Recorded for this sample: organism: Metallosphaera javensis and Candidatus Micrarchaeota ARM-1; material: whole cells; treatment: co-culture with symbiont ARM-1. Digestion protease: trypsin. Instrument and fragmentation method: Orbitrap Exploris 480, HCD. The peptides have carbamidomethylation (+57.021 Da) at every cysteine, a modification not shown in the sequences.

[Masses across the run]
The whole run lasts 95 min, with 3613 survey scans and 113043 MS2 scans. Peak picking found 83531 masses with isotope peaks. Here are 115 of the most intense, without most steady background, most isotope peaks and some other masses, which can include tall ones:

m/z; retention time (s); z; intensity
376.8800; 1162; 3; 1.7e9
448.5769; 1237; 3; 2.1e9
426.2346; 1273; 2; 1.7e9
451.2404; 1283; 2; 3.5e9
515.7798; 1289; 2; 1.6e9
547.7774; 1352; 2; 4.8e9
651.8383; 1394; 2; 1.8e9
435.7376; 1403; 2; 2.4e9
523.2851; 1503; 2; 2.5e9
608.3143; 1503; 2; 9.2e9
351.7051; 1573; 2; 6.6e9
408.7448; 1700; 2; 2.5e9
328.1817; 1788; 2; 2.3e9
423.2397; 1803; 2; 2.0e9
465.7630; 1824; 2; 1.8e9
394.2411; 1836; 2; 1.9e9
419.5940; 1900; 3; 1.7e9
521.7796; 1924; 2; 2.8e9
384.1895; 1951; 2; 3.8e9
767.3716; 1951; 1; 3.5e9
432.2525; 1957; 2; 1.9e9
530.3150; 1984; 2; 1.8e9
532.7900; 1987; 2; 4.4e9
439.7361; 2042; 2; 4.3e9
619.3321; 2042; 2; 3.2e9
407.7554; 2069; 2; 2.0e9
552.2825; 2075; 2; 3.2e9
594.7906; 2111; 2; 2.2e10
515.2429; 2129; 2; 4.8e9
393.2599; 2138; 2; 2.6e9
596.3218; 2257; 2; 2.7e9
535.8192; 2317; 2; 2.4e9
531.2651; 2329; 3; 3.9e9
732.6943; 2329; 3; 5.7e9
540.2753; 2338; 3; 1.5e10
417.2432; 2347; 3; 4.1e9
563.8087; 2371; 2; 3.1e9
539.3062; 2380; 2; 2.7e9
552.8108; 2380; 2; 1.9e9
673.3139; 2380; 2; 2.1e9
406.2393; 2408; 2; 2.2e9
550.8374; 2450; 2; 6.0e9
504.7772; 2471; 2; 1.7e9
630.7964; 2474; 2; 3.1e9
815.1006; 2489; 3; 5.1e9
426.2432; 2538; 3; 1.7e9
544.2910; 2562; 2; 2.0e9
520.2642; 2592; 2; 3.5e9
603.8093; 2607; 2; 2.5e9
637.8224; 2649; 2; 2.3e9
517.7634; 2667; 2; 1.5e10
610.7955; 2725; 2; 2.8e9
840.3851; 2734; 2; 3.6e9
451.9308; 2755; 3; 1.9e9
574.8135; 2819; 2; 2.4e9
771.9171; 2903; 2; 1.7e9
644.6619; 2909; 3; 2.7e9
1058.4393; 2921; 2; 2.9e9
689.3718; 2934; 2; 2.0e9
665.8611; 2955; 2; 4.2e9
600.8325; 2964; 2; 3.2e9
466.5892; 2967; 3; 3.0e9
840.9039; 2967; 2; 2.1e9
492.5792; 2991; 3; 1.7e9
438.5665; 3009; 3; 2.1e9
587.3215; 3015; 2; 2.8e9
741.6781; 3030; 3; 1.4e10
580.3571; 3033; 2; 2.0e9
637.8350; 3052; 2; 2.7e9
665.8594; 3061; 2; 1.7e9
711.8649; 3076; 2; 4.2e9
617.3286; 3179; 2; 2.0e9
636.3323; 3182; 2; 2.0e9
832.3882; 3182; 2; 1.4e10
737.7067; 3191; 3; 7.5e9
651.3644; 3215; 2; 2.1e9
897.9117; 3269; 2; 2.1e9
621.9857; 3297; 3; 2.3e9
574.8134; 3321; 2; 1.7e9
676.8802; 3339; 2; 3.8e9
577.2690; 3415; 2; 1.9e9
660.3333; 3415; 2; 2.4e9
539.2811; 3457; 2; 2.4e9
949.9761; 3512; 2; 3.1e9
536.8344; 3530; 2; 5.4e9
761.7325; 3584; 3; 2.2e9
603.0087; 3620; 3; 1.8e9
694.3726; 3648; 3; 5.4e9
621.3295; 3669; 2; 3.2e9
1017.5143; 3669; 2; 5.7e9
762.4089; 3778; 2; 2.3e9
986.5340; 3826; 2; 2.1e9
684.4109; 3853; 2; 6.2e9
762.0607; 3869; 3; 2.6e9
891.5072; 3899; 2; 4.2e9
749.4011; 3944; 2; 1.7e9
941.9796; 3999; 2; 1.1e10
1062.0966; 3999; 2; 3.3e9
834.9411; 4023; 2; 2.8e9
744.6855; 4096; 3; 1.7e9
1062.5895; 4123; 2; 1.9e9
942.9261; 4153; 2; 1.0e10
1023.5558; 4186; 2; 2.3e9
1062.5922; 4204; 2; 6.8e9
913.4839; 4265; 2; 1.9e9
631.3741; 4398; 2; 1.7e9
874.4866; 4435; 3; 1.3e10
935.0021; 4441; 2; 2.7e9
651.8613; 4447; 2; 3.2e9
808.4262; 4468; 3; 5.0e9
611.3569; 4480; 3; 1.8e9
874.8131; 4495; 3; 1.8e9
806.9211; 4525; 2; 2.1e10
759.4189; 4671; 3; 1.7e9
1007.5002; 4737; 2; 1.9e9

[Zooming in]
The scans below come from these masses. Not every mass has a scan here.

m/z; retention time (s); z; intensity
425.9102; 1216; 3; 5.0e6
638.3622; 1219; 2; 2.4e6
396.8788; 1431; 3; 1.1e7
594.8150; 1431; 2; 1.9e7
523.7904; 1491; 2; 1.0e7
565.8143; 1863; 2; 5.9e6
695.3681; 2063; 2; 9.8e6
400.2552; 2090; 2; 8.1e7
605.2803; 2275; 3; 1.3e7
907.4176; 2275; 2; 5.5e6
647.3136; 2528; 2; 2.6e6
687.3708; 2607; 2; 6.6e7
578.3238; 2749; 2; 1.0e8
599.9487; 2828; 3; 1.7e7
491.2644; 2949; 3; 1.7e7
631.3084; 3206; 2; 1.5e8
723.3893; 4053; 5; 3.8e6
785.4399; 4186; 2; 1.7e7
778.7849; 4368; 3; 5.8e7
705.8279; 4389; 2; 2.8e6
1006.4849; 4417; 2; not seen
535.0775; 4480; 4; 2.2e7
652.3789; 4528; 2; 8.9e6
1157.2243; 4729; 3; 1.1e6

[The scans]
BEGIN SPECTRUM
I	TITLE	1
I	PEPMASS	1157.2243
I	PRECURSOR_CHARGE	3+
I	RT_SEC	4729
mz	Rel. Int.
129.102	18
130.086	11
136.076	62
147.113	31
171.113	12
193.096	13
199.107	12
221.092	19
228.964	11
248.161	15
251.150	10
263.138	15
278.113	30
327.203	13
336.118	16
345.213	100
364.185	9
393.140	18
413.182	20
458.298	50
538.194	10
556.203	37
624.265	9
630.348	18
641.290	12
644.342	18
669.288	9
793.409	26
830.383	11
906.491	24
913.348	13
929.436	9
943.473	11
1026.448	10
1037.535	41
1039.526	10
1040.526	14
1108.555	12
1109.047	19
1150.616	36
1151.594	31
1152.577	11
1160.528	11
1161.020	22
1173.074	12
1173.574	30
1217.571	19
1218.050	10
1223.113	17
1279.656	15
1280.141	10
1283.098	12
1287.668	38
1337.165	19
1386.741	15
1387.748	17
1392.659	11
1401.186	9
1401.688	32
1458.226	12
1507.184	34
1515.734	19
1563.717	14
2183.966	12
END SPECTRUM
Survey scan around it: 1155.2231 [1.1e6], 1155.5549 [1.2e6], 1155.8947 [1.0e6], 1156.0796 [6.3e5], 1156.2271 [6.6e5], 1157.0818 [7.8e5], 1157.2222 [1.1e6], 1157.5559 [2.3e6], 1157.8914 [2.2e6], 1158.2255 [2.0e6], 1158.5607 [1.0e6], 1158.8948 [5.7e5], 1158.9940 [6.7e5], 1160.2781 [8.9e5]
Peak labels:
129.102  y1-H2O
130.086  y1-NH3
136.076  immonium Y
147.113  y1
171.113  int. PT-CO
193.096  a2
199.107  int. PT
221.092  b2
248.161  y2
251.150  int. HL
278.113  b3
327.203  y3-H2O
336.118  int. GYD
345.213  y3
393.140  int. GGYD
458.298  y4
538.194  b5-H2O
556.203  b5
630.348  y6
641.290  a6
644.342  y11²⁺
669.288  b6
793.409  y7
906.491  y8
913.348  b8
1026.448  b9
1037.535  y9
1108.555  y19²⁺
1150.616  y10
1160.528  b20²⁺
1161.020  b20²⁺ M+1
1173.074  y20²⁺
1173.574  y20²⁺ M+1
1287.668  y11
1386.741  y12
1387.748  y12 M+1
1392.659  y24-NH3²⁺
1401.186  y24²⁺
Sequences that fit:
* YGGYDIEDLVEHTSFEEVVHLMLYGDLPTK, 98%

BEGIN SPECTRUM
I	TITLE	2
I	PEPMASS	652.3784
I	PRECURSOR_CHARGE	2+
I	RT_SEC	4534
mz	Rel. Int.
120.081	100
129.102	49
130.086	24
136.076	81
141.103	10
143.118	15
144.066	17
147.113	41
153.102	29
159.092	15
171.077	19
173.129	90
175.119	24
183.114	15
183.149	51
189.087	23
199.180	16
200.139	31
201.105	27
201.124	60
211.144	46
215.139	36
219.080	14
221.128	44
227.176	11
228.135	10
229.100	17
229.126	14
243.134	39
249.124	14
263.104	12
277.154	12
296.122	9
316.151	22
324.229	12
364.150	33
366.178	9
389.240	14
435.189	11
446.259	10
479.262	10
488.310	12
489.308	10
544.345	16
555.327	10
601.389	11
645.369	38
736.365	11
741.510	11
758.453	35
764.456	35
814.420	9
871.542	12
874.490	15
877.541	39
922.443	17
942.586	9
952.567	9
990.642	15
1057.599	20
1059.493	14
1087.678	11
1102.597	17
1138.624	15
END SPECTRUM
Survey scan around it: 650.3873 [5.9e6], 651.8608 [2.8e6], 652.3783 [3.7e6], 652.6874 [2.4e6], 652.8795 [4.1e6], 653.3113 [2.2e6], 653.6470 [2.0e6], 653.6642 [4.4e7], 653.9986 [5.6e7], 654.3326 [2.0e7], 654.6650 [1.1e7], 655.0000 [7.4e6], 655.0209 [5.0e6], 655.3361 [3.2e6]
Peak labels:
129.102  y1-H2O
130.086  y1-NH3
136.076  immonium Y
147.113  y1
189.087  a2
296.122  b3-H2O
324.229  int. PLI
389.240  y3
488.310  y4
489.308  int. IYIV
544.345  y9²⁺
601.389  y5
764.456  y6
877.541  y7
1087.678  y9
Sequences that fit:
* DTPLIYIVLEK, 99%

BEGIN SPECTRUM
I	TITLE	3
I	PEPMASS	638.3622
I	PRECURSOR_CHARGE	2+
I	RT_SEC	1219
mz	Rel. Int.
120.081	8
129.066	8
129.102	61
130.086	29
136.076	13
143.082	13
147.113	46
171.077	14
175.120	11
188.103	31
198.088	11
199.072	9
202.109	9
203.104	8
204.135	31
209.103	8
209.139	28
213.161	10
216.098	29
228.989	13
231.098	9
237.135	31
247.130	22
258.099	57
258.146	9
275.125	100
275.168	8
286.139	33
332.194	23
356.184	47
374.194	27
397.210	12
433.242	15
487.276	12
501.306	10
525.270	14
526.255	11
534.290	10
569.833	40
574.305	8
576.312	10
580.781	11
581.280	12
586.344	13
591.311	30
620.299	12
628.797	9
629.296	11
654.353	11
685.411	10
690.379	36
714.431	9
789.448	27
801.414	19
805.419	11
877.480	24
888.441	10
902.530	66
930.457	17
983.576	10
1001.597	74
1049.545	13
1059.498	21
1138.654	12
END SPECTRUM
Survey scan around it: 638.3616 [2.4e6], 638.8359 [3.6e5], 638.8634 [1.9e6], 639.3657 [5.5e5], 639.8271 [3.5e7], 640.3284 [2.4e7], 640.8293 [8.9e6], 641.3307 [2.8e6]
Peak labels:
129.066  int. GA
129.102  y1-H2O
130.086  y1-NH3
147.113  y1
203.104  int. TT
204.135  y2
209.139  int. HV-CO
213.161  int. VL
237.135  int. HV
247.130  a2
258.146  y3-NH3
275.125  b2
275.168  y3
332.194  y4
356.184  b3-H2O
374.194  b3
433.242  y5
487.276  b4
501.306  y11²⁺
534.290  y6
569.833  y12²⁺
586.344  b5
591.311  y7
685.411  b6
690.379  y8
789.448  y9
902.530  y10
983.576  y11-H2O
1001.597  y11
1138.654  y12
Sequences that fit:
* HHVLVVGTTGAGK, 99%

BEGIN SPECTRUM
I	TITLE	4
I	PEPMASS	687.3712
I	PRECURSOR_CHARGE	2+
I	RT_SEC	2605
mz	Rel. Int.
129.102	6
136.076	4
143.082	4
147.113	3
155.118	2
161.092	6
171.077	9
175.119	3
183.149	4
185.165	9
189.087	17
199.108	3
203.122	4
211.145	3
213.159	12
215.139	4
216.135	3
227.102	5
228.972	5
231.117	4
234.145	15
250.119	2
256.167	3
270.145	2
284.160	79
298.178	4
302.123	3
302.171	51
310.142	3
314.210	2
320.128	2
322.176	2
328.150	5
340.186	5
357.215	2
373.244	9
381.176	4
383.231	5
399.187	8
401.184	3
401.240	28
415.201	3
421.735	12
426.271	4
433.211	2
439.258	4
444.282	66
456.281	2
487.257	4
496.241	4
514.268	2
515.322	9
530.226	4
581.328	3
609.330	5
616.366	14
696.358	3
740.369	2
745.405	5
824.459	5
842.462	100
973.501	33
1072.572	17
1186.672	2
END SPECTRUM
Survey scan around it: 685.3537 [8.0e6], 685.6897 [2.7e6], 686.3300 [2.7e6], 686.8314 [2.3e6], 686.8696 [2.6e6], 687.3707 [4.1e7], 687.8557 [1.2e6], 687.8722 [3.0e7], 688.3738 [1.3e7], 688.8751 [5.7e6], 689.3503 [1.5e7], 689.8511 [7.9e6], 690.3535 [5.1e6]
Peak labels:
129.102  y1-H2O
147.113  y1
161.092  a2
171.077  b2-H2O
183.149  int. PI-CO
185.165  int. IV-CO
189.087  b2
199.108  int. PE-CO
203.122  int. VM-CO
211.145  int. PI
213.159  int. IV
215.139  int. TI
216.135  y2-H2O
227.102  int. PE
231.117  int. VM
234.145  y2
270.145  int. TAP
284.160  b3-H2O
298.178  int. PIS
302.171  b3
310.142  int. PET-H2O
314.210  int. TIV
328.150  int. PET
373.244  a4
383.231  b4-H2O
399.187  int. PETA
401.240  b4
421.735  y8²⁺
426.271  y4-H2O
444.282  y4
487.257  y9²⁺
496.241  int. PETAP
514.268  b5-H2O
515.322  y5
616.366  y6
740.369  b7-H2O
745.405  y7
824.459  y8-H2O
842.462  y8
973.501  y9
1072.572  y10
Sequences that fit:
* STIVMPETAPISK, 99%

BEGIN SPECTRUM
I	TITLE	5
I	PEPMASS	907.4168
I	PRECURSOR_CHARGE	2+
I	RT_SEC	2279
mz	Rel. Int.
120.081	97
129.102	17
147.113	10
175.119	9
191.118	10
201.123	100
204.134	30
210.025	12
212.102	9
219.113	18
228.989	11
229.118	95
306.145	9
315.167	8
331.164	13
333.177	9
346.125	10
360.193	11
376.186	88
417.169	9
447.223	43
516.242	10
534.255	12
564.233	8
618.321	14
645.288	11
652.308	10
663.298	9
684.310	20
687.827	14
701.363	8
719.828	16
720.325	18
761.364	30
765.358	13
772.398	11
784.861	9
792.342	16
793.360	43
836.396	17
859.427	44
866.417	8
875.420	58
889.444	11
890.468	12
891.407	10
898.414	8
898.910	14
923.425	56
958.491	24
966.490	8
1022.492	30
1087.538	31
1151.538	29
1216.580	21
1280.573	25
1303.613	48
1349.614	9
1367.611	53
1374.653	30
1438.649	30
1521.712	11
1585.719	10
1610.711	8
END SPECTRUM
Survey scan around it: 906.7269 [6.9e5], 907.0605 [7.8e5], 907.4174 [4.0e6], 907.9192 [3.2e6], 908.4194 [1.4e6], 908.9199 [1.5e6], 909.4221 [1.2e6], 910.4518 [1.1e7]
Peak labels: no assignments
Sequences that fit: unassigned

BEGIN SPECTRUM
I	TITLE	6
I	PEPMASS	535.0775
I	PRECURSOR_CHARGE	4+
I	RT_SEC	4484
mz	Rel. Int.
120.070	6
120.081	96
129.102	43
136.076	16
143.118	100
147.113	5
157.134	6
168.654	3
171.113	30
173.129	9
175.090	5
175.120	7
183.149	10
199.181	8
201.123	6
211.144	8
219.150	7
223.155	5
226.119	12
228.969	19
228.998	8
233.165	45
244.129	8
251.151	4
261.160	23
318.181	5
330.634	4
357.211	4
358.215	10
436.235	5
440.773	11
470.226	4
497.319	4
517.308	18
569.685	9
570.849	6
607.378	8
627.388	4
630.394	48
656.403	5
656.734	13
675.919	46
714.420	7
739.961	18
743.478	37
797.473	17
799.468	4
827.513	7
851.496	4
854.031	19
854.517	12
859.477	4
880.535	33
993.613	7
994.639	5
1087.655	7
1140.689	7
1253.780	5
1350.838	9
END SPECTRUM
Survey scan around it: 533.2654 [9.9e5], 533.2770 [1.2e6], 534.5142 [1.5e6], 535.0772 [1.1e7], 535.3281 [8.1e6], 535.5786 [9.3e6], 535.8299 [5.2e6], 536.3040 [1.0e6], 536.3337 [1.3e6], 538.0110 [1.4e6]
Peak labels:
120.081  immonium F
143.118  a2
171.113  b2
175.120  y1
183.149  int. PL-CO
211.144  int. PL
223.155  int. LH-CO
233.165  int. FL-CO
244.129  int. DK
251.151  int. LH
261.160  int. FL
318.181  b3
358.215  int. PLF
440.773  y7²⁺
497.319  y8²⁺
517.308  y4
569.685  y14³⁺
570.849  y9²⁺
607.378  y15³⁺
627.388  y10²⁺
630.394  y5
656.403  y16³⁺
675.919  y11²⁺
739.961  y12²⁺
743.478  y6
797.473  y13²⁺
854.031  y14²⁺
880.535  y7
993.613  y8
1140.689  y9
1253.780  y10
1350.838  y11
Sequences that fit:
* AVFLLDKPLFLHILTQLR, 99%

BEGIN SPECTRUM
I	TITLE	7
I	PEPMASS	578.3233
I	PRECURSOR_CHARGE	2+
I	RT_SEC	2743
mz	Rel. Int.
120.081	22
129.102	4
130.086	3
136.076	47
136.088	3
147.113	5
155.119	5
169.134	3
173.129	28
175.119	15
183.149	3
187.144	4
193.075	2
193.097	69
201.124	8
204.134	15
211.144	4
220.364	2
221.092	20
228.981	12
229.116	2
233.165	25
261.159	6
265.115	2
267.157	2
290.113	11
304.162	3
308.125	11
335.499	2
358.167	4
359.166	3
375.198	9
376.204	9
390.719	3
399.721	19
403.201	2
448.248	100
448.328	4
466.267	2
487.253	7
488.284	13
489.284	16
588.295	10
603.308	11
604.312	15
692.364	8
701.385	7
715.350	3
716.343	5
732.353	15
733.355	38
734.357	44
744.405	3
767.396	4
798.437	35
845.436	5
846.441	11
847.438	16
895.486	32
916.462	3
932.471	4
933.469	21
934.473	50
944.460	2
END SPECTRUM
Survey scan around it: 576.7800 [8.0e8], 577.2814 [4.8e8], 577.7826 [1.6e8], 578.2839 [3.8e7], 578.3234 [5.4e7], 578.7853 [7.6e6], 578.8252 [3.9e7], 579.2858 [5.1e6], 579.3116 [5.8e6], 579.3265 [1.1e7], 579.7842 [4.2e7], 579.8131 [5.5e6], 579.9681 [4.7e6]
Peak labels:
120.081  immonium F
129.102  y1-H2O
130.086  y1-NH3
147.113  y1
204.134  y2
233.165  a2
261.159  b2
390.719  y8-H2O²⁺
399.721  y8²⁺
448.248  y9²⁺
466.267  int. PPLTG
487.253  y5
588.295  y6
701.385  y7
798.437  y8
895.486  y9
Sequences that fit:
* FLPPLTGPEGK, 99%

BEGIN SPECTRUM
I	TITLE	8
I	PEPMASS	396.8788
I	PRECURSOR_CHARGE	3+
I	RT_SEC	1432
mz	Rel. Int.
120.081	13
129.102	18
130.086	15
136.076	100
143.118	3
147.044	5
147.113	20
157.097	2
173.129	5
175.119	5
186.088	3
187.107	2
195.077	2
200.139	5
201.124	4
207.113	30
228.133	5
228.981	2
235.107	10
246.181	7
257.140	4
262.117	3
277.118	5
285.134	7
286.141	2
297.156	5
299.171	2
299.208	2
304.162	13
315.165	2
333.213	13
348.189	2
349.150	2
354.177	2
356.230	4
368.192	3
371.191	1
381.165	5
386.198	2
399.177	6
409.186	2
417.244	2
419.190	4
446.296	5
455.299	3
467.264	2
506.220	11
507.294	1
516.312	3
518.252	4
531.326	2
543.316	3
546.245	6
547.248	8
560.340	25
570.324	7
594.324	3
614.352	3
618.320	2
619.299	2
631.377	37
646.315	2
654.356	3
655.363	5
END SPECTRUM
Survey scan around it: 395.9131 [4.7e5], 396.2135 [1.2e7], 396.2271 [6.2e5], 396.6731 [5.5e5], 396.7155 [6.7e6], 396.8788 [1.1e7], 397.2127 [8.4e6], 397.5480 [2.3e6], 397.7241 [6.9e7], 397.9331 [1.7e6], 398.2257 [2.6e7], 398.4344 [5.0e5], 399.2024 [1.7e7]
Peak labels:
175.119  y1
200.139  b2
299.208  b3
304.162  y2
356.230  b4
419.190  y3
455.299  b5
506.220  y4
570.324  b6
619.299  y5
Sequences that fit:
* KAVGVDLSDER, 90%

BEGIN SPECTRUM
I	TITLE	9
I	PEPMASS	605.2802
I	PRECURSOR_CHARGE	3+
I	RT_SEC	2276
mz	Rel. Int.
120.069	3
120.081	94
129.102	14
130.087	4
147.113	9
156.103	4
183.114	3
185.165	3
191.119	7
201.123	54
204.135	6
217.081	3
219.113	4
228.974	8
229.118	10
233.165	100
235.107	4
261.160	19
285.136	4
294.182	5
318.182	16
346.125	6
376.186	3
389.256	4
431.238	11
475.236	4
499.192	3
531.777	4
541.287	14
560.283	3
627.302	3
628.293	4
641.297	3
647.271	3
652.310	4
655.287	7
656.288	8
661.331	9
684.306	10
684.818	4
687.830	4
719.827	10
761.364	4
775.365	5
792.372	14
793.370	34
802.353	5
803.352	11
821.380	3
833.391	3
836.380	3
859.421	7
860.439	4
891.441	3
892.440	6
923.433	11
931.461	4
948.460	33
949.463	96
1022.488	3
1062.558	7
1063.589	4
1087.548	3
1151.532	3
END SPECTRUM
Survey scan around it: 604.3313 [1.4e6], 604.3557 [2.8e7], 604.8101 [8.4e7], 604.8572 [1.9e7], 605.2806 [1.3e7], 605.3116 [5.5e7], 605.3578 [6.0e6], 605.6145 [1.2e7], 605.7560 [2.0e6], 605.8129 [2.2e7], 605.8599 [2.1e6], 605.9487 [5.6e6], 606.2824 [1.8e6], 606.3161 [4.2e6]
Peak labels: no assignments
Sequences that fit: no confident match

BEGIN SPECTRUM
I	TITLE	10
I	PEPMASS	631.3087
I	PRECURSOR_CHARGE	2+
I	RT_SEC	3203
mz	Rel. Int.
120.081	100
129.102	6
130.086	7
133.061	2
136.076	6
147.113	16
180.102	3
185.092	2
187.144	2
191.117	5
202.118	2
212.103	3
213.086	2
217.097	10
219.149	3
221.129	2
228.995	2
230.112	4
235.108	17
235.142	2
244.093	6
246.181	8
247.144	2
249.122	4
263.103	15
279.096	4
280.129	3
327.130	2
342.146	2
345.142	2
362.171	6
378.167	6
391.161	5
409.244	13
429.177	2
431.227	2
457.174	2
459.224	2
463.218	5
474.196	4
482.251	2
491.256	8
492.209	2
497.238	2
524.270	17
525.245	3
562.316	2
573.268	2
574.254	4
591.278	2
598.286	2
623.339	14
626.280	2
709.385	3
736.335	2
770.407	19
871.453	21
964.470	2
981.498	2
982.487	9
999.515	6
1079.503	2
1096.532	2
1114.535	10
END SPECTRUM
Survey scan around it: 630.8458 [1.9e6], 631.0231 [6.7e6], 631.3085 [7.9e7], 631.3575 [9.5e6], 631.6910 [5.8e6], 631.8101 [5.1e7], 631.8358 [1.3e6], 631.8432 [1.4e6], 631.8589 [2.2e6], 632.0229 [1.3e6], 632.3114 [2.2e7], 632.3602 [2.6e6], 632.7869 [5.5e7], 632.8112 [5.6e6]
Peak labels:
120.081  immonium F
129.102  y1-H2O
130.086  y1-NH3
136.076  immonium Y
147.113  y1
202.118  int. QT-CO
212.103  int. QT-H2O
219.149  int. FV-CO
221.129  int. TF-CO
230.112  int. QT
235.108  a2
244.093  int. DQ
246.181  y2
247.144  int. FV
249.122  int. TF
263.103  b2
279.096  int. DY
327.130  int. DQT-H2O
345.142  int. DQT
362.171  int. FVD
378.167  int. VDY
391.161  b3
409.244  y3
463.218  int. TFVD
474.196  b4-H2O
491.256  y8-H2O²⁺
492.209  b4
524.270  y4
623.339  y5
770.407  y6
871.453  y7
981.498  y8-H2O
982.487  y8-NH3
999.515  y8
1096.532  y9-H2O
1114.535  y9
Sequences that fit:
* FDQTFVDYVK, 99%

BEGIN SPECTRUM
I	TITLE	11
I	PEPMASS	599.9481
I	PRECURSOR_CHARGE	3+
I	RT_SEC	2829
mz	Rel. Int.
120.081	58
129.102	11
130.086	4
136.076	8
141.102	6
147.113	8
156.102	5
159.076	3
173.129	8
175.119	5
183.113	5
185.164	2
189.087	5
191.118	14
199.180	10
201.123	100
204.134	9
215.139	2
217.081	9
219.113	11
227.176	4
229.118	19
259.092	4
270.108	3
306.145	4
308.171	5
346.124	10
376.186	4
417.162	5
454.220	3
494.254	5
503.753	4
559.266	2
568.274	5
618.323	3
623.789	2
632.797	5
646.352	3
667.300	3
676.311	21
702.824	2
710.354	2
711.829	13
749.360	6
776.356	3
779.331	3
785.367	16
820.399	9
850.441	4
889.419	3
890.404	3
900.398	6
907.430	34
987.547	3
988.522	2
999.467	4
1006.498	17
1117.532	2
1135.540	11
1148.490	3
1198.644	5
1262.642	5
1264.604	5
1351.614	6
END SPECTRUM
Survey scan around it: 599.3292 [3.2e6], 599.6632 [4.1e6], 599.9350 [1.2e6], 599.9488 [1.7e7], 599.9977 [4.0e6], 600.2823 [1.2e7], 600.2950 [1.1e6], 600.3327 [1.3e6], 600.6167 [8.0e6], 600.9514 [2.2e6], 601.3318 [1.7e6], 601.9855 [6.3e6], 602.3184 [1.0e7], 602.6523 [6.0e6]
Peak labels: no assignments
Sequences that fit: no confident match

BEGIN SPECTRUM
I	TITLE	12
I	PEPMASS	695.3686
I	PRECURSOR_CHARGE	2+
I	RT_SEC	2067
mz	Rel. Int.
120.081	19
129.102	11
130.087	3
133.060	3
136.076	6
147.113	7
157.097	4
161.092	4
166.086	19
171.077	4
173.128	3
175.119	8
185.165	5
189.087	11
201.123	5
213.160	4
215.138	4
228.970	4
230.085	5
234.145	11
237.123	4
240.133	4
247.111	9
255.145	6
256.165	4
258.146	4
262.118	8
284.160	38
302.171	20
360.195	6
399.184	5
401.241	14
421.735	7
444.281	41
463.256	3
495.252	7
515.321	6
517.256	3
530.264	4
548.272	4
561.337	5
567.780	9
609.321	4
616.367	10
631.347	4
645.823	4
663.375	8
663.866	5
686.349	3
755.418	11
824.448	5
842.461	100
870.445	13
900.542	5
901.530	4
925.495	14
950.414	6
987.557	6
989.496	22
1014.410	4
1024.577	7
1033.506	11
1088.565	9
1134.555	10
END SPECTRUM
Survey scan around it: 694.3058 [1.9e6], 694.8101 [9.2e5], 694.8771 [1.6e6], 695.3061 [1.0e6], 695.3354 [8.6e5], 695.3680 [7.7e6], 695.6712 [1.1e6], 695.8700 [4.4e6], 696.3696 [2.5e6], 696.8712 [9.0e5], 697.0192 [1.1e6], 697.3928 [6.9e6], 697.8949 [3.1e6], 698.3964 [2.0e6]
Relative to scan 4, the neutral mass is about 15.99 Da heavier. The peaks in common include scan 4's b4, y1, y2, y4, y5, y6, y8 and y8²⁺. Shifted by that mass, divided by the ion's charge: scan 4's y9 to 989.496, y9²⁺ to 495.252, y10 to 1088.565.
Peak labels:
129.102  y1-H2O
130.087  y1-NH3
147.113  y1
161.092  a2
171.077  b2-H2O
173.128  int. IS-CO
185.165  int. IV-CO
189.087  b2
201.123  int. IS
213.160  int. IV
215.138  int. TI
234.145  y2
247.111  int. VM[+15.9949]
284.160  b3-H2O
302.171  b3
360.195  int. IVM[+15.9949]
401.241  b4
421.735  y8²⁺
444.281  y4
463.256  y9-CH4SO²⁺
495.252  y9²⁺
515.321  y5
530.264  b5-H2O
548.272  b5
609.321  int. PETAPI
616.367  y6
824.448  y8-H2O
842.461  y8
925.495  y9-CH4SO
989.496  y9
1088.565  y10
Sequences that fit:
* STIVM[+15.9949]PETAPISK, 99%

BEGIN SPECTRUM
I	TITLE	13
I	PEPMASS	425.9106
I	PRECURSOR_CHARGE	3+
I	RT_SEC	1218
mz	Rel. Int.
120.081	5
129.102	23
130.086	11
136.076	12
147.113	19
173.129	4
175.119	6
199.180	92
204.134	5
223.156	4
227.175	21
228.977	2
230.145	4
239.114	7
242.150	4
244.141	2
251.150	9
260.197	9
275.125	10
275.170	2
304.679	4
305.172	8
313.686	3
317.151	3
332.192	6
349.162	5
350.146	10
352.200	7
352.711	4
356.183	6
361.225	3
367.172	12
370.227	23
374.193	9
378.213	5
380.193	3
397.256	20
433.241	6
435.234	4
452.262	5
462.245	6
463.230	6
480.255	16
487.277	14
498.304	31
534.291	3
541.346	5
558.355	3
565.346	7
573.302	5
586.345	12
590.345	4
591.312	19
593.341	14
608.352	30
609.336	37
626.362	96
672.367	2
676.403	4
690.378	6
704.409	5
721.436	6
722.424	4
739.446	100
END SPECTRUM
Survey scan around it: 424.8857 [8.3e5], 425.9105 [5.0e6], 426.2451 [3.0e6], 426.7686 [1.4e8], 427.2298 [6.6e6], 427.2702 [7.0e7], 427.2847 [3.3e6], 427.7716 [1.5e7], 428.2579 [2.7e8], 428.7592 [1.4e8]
Same neutral mass as scan 3, at another charge and at about the same time. The peaks in common include that scan's y1, y2, y3, y4, y5, y6, y7 and y8.
Peak labels:
129.102  y1-H2O
130.086  y1-NH3
147.113  y1
204.134  y2
244.141  b4²⁺
275.125  b2
275.170  y3
332.192  y4
356.183  b3-H2O
374.193  b3
433.241  y5
487.277  b4
534.291  y6
558.355  a5
573.302  y7-H2O
586.345  b5
591.312  y7
672.367  y8-H2O
690.378  y8
Sequences that fit:
* HHVLVVGTTGAGK, 99%

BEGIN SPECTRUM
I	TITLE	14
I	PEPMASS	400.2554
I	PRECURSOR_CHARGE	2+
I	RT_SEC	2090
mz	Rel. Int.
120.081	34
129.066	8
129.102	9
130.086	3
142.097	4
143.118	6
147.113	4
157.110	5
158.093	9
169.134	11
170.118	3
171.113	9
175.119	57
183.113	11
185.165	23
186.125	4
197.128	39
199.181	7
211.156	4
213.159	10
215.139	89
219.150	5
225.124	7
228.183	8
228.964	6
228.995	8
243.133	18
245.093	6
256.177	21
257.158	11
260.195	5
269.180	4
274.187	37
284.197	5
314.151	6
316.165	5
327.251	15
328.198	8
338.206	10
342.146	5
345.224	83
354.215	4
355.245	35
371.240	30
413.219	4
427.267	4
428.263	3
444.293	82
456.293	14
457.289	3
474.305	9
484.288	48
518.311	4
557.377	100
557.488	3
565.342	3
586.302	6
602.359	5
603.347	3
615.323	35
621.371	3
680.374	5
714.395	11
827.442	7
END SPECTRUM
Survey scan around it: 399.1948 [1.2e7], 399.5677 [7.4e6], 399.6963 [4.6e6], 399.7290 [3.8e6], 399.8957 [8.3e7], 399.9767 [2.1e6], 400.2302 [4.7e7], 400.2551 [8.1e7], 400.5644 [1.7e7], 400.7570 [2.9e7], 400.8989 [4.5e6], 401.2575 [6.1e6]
Peak labels:
143.118  int. VA-CO
157.110  y1-H2O
158.093  y1-NH3
171.113  int. VA
175.119  y1
185.165  int. LV-CO
213.159  int. LV
215.139  a2
225.124  b2-H2O
243.133  b2
256.177  y2-H2O
257.158  y2-NH3
274.187  y2
284.197  int. LVA
328.198  y3-NH3
338.206  b3-H2O
345.224  y3
427.267  y4-NH3
444.293  y4
557.377  y5
Sequences that fit:
* EILVAVR, 98%

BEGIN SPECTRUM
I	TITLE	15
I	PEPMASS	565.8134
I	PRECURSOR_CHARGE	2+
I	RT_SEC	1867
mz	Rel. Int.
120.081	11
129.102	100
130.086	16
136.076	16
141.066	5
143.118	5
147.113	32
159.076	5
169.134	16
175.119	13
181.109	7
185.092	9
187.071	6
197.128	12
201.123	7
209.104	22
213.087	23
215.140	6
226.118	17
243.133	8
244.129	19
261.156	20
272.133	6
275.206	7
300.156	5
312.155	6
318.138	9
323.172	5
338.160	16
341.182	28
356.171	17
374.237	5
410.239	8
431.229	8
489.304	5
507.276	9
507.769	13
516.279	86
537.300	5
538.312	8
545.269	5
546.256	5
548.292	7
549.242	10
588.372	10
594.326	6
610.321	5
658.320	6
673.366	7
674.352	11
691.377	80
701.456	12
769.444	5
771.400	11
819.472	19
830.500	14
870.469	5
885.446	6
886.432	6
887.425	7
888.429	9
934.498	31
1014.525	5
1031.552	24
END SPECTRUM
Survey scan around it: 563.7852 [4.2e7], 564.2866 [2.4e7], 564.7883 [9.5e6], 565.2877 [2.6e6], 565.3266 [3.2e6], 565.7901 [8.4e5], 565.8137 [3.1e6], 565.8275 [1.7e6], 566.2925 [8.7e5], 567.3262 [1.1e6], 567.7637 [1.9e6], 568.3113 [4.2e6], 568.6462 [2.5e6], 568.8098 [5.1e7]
Peak labels:
129.102  y1-H2O
130.086  y1-NH3
136.076  immonium Y
147.113  y1
169.134  a2
185.092  int. PD-CO
197.128  b2
213.087  int. PD
244.129  y2-NH3
261.156  y2
312.155  b3
341.182  int. PDK
374.237  y3
410.239  y7²⁺
431.229  int. PGYL
507.276  y9-H2O²⁺
507.769  y9-NH3²⁺
516.279  y9²⁺
537.300  b5
545.269  int. PGYLN
594.326  b6
658.320  int. PDKPGY
674.352  y6-NH3
691.377  y6
819.472  y7
870.469  b8
934.498  y8
1014.525  y9-NH3
1031.552  y9
Sequences that fit:
* VPDKPGYLNK, 99%

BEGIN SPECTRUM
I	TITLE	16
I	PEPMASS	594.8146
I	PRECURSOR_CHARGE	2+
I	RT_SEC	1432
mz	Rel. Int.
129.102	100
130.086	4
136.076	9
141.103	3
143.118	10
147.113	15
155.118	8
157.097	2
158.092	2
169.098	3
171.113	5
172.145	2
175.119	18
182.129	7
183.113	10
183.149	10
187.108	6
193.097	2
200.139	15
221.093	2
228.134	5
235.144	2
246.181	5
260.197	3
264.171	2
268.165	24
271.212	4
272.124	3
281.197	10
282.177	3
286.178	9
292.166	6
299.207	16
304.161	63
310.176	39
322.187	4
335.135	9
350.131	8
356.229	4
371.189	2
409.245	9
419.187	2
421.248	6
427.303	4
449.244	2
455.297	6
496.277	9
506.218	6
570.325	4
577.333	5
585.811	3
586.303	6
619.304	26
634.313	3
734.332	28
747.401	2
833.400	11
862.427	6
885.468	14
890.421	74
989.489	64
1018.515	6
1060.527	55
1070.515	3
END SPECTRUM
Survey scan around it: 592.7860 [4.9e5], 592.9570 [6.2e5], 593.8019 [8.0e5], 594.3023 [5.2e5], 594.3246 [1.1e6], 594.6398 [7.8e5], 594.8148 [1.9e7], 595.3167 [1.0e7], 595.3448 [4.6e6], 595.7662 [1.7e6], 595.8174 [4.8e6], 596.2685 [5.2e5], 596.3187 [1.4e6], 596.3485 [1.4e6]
The same neutral mass as scan 8, in a different charge state and at about the same time. The peaks in common include scan 8's b4, b5, b6, y1, y2, y3, y4 and y5.
Peak labels:
129.102  int. VG-CO
143.118  int. AV-CO
157.097  int. VG
158.092  y1-NH3
171.113  int. AV
172.145  a2
175.119  y1
182.129  b2-H2O
183.113  b2-NH3
200.139  b2
228.134  int. AVG
271.212  a3
272.124  int. GVD
281.197  b3-H2O
299.207  b3
304.161  y2
356.229  b4
419.187  y3
427.303  a5
455.297  b5
506.218  y4
570.325  b6
585.811  precursor-H2O²⁺
586.303  precursor-NH3²⁺
619.304  y5
734.332  y6
833.400  y7
885.468  b9
890.421  y8
989.489  y9
1060.527  y10
Sequences that fit:
* KAVGVDLSDER, 99%

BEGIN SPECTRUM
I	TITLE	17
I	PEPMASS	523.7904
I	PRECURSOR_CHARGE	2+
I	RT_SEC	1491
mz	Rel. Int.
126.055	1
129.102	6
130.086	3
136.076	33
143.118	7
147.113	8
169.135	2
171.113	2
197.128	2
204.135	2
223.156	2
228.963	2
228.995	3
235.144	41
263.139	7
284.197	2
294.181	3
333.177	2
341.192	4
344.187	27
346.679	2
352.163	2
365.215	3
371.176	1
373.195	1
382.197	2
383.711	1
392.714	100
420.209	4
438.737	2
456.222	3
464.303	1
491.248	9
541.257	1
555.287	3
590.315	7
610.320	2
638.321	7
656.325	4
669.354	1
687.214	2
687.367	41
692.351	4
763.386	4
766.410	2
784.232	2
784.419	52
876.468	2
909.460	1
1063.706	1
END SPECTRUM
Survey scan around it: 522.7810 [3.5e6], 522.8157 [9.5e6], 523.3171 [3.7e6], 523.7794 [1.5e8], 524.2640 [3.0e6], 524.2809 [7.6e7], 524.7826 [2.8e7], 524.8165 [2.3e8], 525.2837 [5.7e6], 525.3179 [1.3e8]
Peak labels:
129.102  y1-H2O
130.086  y1-NH3
143.118  a2
147.113  y1
171.113  b2
204.135  y2
284.197  b3
341.192  y3
346.679  y6²⁺
373.195  y7-H2O²⁺
382.197  y7²⁺
438.737  y8²⁺
456.222  y4
555.287  y5
692.351  y6
763.386  y7
876.468  y8
Sequences that fit:
* GIIAHVDHGK, 90%

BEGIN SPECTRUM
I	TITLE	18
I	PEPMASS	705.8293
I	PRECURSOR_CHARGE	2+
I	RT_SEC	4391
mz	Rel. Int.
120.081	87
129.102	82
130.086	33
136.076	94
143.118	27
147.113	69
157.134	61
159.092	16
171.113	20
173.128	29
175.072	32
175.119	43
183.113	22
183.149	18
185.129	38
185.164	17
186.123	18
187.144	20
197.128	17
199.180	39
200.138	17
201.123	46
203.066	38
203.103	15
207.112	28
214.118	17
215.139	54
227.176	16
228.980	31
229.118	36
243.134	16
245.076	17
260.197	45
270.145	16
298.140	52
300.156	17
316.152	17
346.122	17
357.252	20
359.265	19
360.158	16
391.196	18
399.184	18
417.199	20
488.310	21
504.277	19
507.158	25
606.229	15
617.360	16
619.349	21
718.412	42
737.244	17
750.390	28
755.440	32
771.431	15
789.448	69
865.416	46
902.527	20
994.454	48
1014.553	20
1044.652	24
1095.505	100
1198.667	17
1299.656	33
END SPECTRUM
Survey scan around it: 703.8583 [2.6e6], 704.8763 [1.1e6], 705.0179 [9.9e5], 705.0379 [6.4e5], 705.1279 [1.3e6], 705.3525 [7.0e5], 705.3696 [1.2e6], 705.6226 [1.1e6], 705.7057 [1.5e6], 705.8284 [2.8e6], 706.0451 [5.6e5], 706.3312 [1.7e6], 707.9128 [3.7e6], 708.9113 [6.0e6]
Peak labels:
129.102  y1-H2O
130.086  y1-NH3
147.113  y1
175.072  a2
203.066  b2
260.197  y2
298.140  b3-H2O
316.152  b3
346.122  int. TED
359.265  y3
360.158  int. MEV
399.184  b4-H2O
417.199  b4
488.310  y4
507.158  int. EDMM
619.349  y5
750.390  y6
865.416  y7
994.454  y8
1095.505  y9
Sequences that fit:
* DSITEDMMEVIK, 99%

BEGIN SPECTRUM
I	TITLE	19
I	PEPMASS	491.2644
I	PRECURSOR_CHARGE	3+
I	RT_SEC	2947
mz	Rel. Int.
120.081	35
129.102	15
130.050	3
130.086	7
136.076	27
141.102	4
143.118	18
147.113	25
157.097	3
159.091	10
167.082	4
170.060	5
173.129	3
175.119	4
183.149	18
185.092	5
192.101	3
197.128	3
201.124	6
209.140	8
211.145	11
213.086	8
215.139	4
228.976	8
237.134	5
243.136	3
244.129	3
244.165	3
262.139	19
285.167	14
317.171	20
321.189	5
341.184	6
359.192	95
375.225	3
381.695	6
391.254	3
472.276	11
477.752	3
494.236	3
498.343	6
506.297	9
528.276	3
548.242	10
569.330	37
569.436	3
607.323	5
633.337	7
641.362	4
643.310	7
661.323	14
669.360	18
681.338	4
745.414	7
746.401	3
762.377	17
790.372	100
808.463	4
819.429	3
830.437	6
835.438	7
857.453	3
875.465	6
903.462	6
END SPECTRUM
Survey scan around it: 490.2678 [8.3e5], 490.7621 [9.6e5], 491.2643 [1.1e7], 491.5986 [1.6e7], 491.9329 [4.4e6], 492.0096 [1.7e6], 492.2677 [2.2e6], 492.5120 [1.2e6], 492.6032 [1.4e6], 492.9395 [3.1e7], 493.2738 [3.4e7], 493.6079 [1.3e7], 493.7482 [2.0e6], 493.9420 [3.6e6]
Peak labels:
120.081  immonium F
129.102  y1-H2O
130.086  y1-NH3
147.113  y1
183.149  int. IP-CO
185.092  int. PD-CO
211.145  int. IP
213.086  int. PD
215.139  int. EI-CO
243.136  int. EI
244.129  y2-H2O
262.139  y2
285.167  y5²⁺
341.184  y3-H2O
359.192  y3
472.276  y4
528.276  int. REIE
548.242  b4
569.330  y5
633.337  a5
643.310  b5-H2O
661.323  b5
762.377  a6
790.372  b6
875.465  a7
903.462  b7
Sequences that fit:
* FDREIEIPLPDK, 99%

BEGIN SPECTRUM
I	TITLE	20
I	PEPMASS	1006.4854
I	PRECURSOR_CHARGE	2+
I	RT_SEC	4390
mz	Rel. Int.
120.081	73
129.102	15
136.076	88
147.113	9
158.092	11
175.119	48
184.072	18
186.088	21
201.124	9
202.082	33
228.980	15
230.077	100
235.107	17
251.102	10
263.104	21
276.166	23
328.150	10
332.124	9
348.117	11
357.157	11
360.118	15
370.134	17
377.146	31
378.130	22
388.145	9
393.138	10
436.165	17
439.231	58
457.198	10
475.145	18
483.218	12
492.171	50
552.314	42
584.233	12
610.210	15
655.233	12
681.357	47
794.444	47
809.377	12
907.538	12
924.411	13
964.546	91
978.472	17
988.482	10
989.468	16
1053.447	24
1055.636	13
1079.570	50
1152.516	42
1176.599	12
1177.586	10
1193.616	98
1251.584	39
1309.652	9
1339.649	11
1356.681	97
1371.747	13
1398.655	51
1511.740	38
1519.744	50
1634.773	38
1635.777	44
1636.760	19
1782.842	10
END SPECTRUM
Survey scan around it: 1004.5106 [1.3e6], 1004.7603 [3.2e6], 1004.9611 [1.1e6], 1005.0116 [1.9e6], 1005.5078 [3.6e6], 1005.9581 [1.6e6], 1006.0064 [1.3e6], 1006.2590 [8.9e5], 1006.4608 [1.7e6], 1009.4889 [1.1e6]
Peak labels:
120.081  immonium F
158.092  a2
175.119  y1
186.088  b2
276.166  y2
370.134  b4-H2O
388.145  b4
483.218  b5-H2O
809.377  y6
924.411  y7
1053.447  y8
1152.516  y9
1251.584  y10
1398.655  y11
1511.740  y12
Sequences that fit:
* NADSILFVVEDQEEFTR, 99%

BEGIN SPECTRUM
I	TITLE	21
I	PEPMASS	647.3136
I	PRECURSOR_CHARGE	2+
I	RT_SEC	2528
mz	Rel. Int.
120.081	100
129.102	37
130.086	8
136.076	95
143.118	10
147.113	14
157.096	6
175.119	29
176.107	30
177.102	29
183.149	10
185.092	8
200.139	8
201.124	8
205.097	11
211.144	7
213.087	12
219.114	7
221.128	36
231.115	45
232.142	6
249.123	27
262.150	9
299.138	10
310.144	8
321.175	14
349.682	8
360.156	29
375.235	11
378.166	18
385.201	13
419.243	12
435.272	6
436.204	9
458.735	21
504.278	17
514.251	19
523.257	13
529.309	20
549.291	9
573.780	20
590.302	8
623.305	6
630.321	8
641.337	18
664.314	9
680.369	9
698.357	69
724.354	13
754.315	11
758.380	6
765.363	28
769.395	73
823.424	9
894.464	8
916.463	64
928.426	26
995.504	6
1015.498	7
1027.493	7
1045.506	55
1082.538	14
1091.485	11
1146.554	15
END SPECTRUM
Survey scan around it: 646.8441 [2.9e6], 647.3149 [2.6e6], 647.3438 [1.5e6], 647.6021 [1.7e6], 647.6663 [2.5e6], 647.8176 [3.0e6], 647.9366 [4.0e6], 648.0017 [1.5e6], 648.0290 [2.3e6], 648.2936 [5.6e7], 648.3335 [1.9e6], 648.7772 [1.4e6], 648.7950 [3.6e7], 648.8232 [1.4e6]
Peak labels:
120.081  immonium F
175.119  y1
201.124  int. LS
219.114  int. FA
221.128  a2
231.115  b2-H2O
249.123  b2
262.150  y2
321.175  y5²⁺
349.682  y6²⁺
360.156  b3-H2O
375.235  y3
378.166  b3
385.201  y7²⁺
458.735  y8²⁺
504.278  y4
514.251  y9-H2O²⁺
523.257  y9²⁺
573.780  y10²⁺
641.337  y5
698.357  y6
769.395  y7
916.463  y8
1027.493  y9-H2O
1045.506  y9
1146.554  y10
Sequences that fit:
* FTEFAGHELSR, 99%

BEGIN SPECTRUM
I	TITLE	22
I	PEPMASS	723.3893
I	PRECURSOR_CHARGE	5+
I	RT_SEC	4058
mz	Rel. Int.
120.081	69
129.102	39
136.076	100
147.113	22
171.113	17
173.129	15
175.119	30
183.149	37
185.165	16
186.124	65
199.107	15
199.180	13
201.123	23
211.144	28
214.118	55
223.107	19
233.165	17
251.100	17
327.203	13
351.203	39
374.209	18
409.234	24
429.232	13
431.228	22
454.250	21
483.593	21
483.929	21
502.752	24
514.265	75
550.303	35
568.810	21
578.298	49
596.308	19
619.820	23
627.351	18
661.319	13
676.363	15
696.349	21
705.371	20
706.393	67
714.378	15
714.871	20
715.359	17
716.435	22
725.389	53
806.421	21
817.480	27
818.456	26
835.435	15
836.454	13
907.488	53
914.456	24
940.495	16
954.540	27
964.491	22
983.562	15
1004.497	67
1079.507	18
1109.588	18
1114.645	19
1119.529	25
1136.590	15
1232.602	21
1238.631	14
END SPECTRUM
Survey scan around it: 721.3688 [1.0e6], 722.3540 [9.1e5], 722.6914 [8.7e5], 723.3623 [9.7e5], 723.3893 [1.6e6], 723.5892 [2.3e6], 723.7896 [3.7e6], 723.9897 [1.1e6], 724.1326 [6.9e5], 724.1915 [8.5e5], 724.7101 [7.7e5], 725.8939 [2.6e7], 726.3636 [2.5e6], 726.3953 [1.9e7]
Peak labels:
120.081  immonium F
136.076  immonium Y
175.119  y1
233.165  a2
374.209  int. YPI
409.234  y3
454.250  y7²⁺
483.593  y12³⁺
483.929  y12³⁺ M+1
619.820  y10²⁺
661.319  int. PTFVTD
676.363  y11²⁺
716.435  b6
806.421  y13²⁺
817.480  b7
907.488  y7
914.456  y15²⁺
983.562  b9-H2O
1109.588  y9
1114.645  b10
1238.631  y10
Sequences that fit:
* LFDKLVTPSLVQPTFVTDYPIETTPLCKPHR, 90%

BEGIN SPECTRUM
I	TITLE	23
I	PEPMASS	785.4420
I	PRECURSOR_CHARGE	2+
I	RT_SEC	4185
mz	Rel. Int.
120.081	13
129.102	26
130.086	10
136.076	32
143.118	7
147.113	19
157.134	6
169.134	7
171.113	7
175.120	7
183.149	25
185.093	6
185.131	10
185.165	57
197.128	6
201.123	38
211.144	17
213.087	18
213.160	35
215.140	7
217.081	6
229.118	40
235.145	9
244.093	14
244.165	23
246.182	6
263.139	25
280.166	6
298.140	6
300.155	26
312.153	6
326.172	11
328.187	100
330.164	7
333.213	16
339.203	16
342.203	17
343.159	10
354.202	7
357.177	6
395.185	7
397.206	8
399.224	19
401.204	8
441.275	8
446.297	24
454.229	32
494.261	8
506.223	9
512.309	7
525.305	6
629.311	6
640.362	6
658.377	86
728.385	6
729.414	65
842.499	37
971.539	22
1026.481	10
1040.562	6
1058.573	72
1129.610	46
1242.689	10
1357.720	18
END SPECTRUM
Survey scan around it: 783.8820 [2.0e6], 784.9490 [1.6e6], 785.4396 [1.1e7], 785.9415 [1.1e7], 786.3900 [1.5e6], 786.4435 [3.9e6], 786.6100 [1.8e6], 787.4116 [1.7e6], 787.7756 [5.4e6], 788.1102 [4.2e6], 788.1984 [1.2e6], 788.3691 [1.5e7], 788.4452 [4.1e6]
Peak labels:
129.102  y1-H2O
130.086  y1-NH3
147.113  y1
185.093  int. PD-CO
185.165  a2
201.123  int. LS
213.087  int. PD
213.160  b2
217.081  int. SQ[+0.9840]
229.118  int. LD
246.182  y2
300.155  int. DLA
312.153  int. SQ[+0.9840]I-H2O
326.172  int. PDL
328.187  b3
330.164  int. SQ[+0.9840]I
333.213  y3
342.203  int. LDL
397.206  int. IAPD
401.204  int. LASQ[+0.9840]
441.275  b4
446.297  y4
512.309  b5
640.362  y6-H2O
658.377  y6
728.385  b7
729.414  y7
842.499  y8
971.539  y9
1040.562  y10-H2O
1058.573  y10
1129.610  y11
1242.689  y12
1357.720  y13
Sequences that fit:
* VLDLASQ[+0.9840]IAPDLSVK, 99%

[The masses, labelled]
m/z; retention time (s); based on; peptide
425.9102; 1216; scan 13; HHVLVVGTTGAGK
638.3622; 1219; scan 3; HHVLVVGTTGAGK
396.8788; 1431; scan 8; KAVGVDLSDER
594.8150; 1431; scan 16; KAVGVDLSDER
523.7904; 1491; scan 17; GIIAHVDHGK
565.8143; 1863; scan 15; VPDKPGYLNK
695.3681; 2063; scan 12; STIVM[+15.9949]PETAPISK
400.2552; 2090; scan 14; EILVAVR
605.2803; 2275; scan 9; unassigned
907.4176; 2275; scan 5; unassigned
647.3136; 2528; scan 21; FTEFAGHELSR
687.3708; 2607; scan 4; STIVMPETAPISK
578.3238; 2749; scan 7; FLPPLTGPEGK
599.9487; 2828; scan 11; unassigned
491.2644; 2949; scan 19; FDREIEIPLPDK
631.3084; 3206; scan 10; FDQTFVDYVK
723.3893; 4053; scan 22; LFDKLVTPSLVQPTFVTDYPIETTPLCKPHR
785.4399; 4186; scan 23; VLDLASQ[+0.9840]IAPDLSVK
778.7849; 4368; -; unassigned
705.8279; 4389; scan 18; DSITEDMMEVIK
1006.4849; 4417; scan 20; NADSILFVVEDQEEFTR
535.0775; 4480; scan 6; AVFLLDKPLFLHILTQLR
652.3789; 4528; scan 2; DTPLIYIVLEK
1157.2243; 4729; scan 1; YGGYDIEDLVEHTSFEEVVHLMLYGDLPTK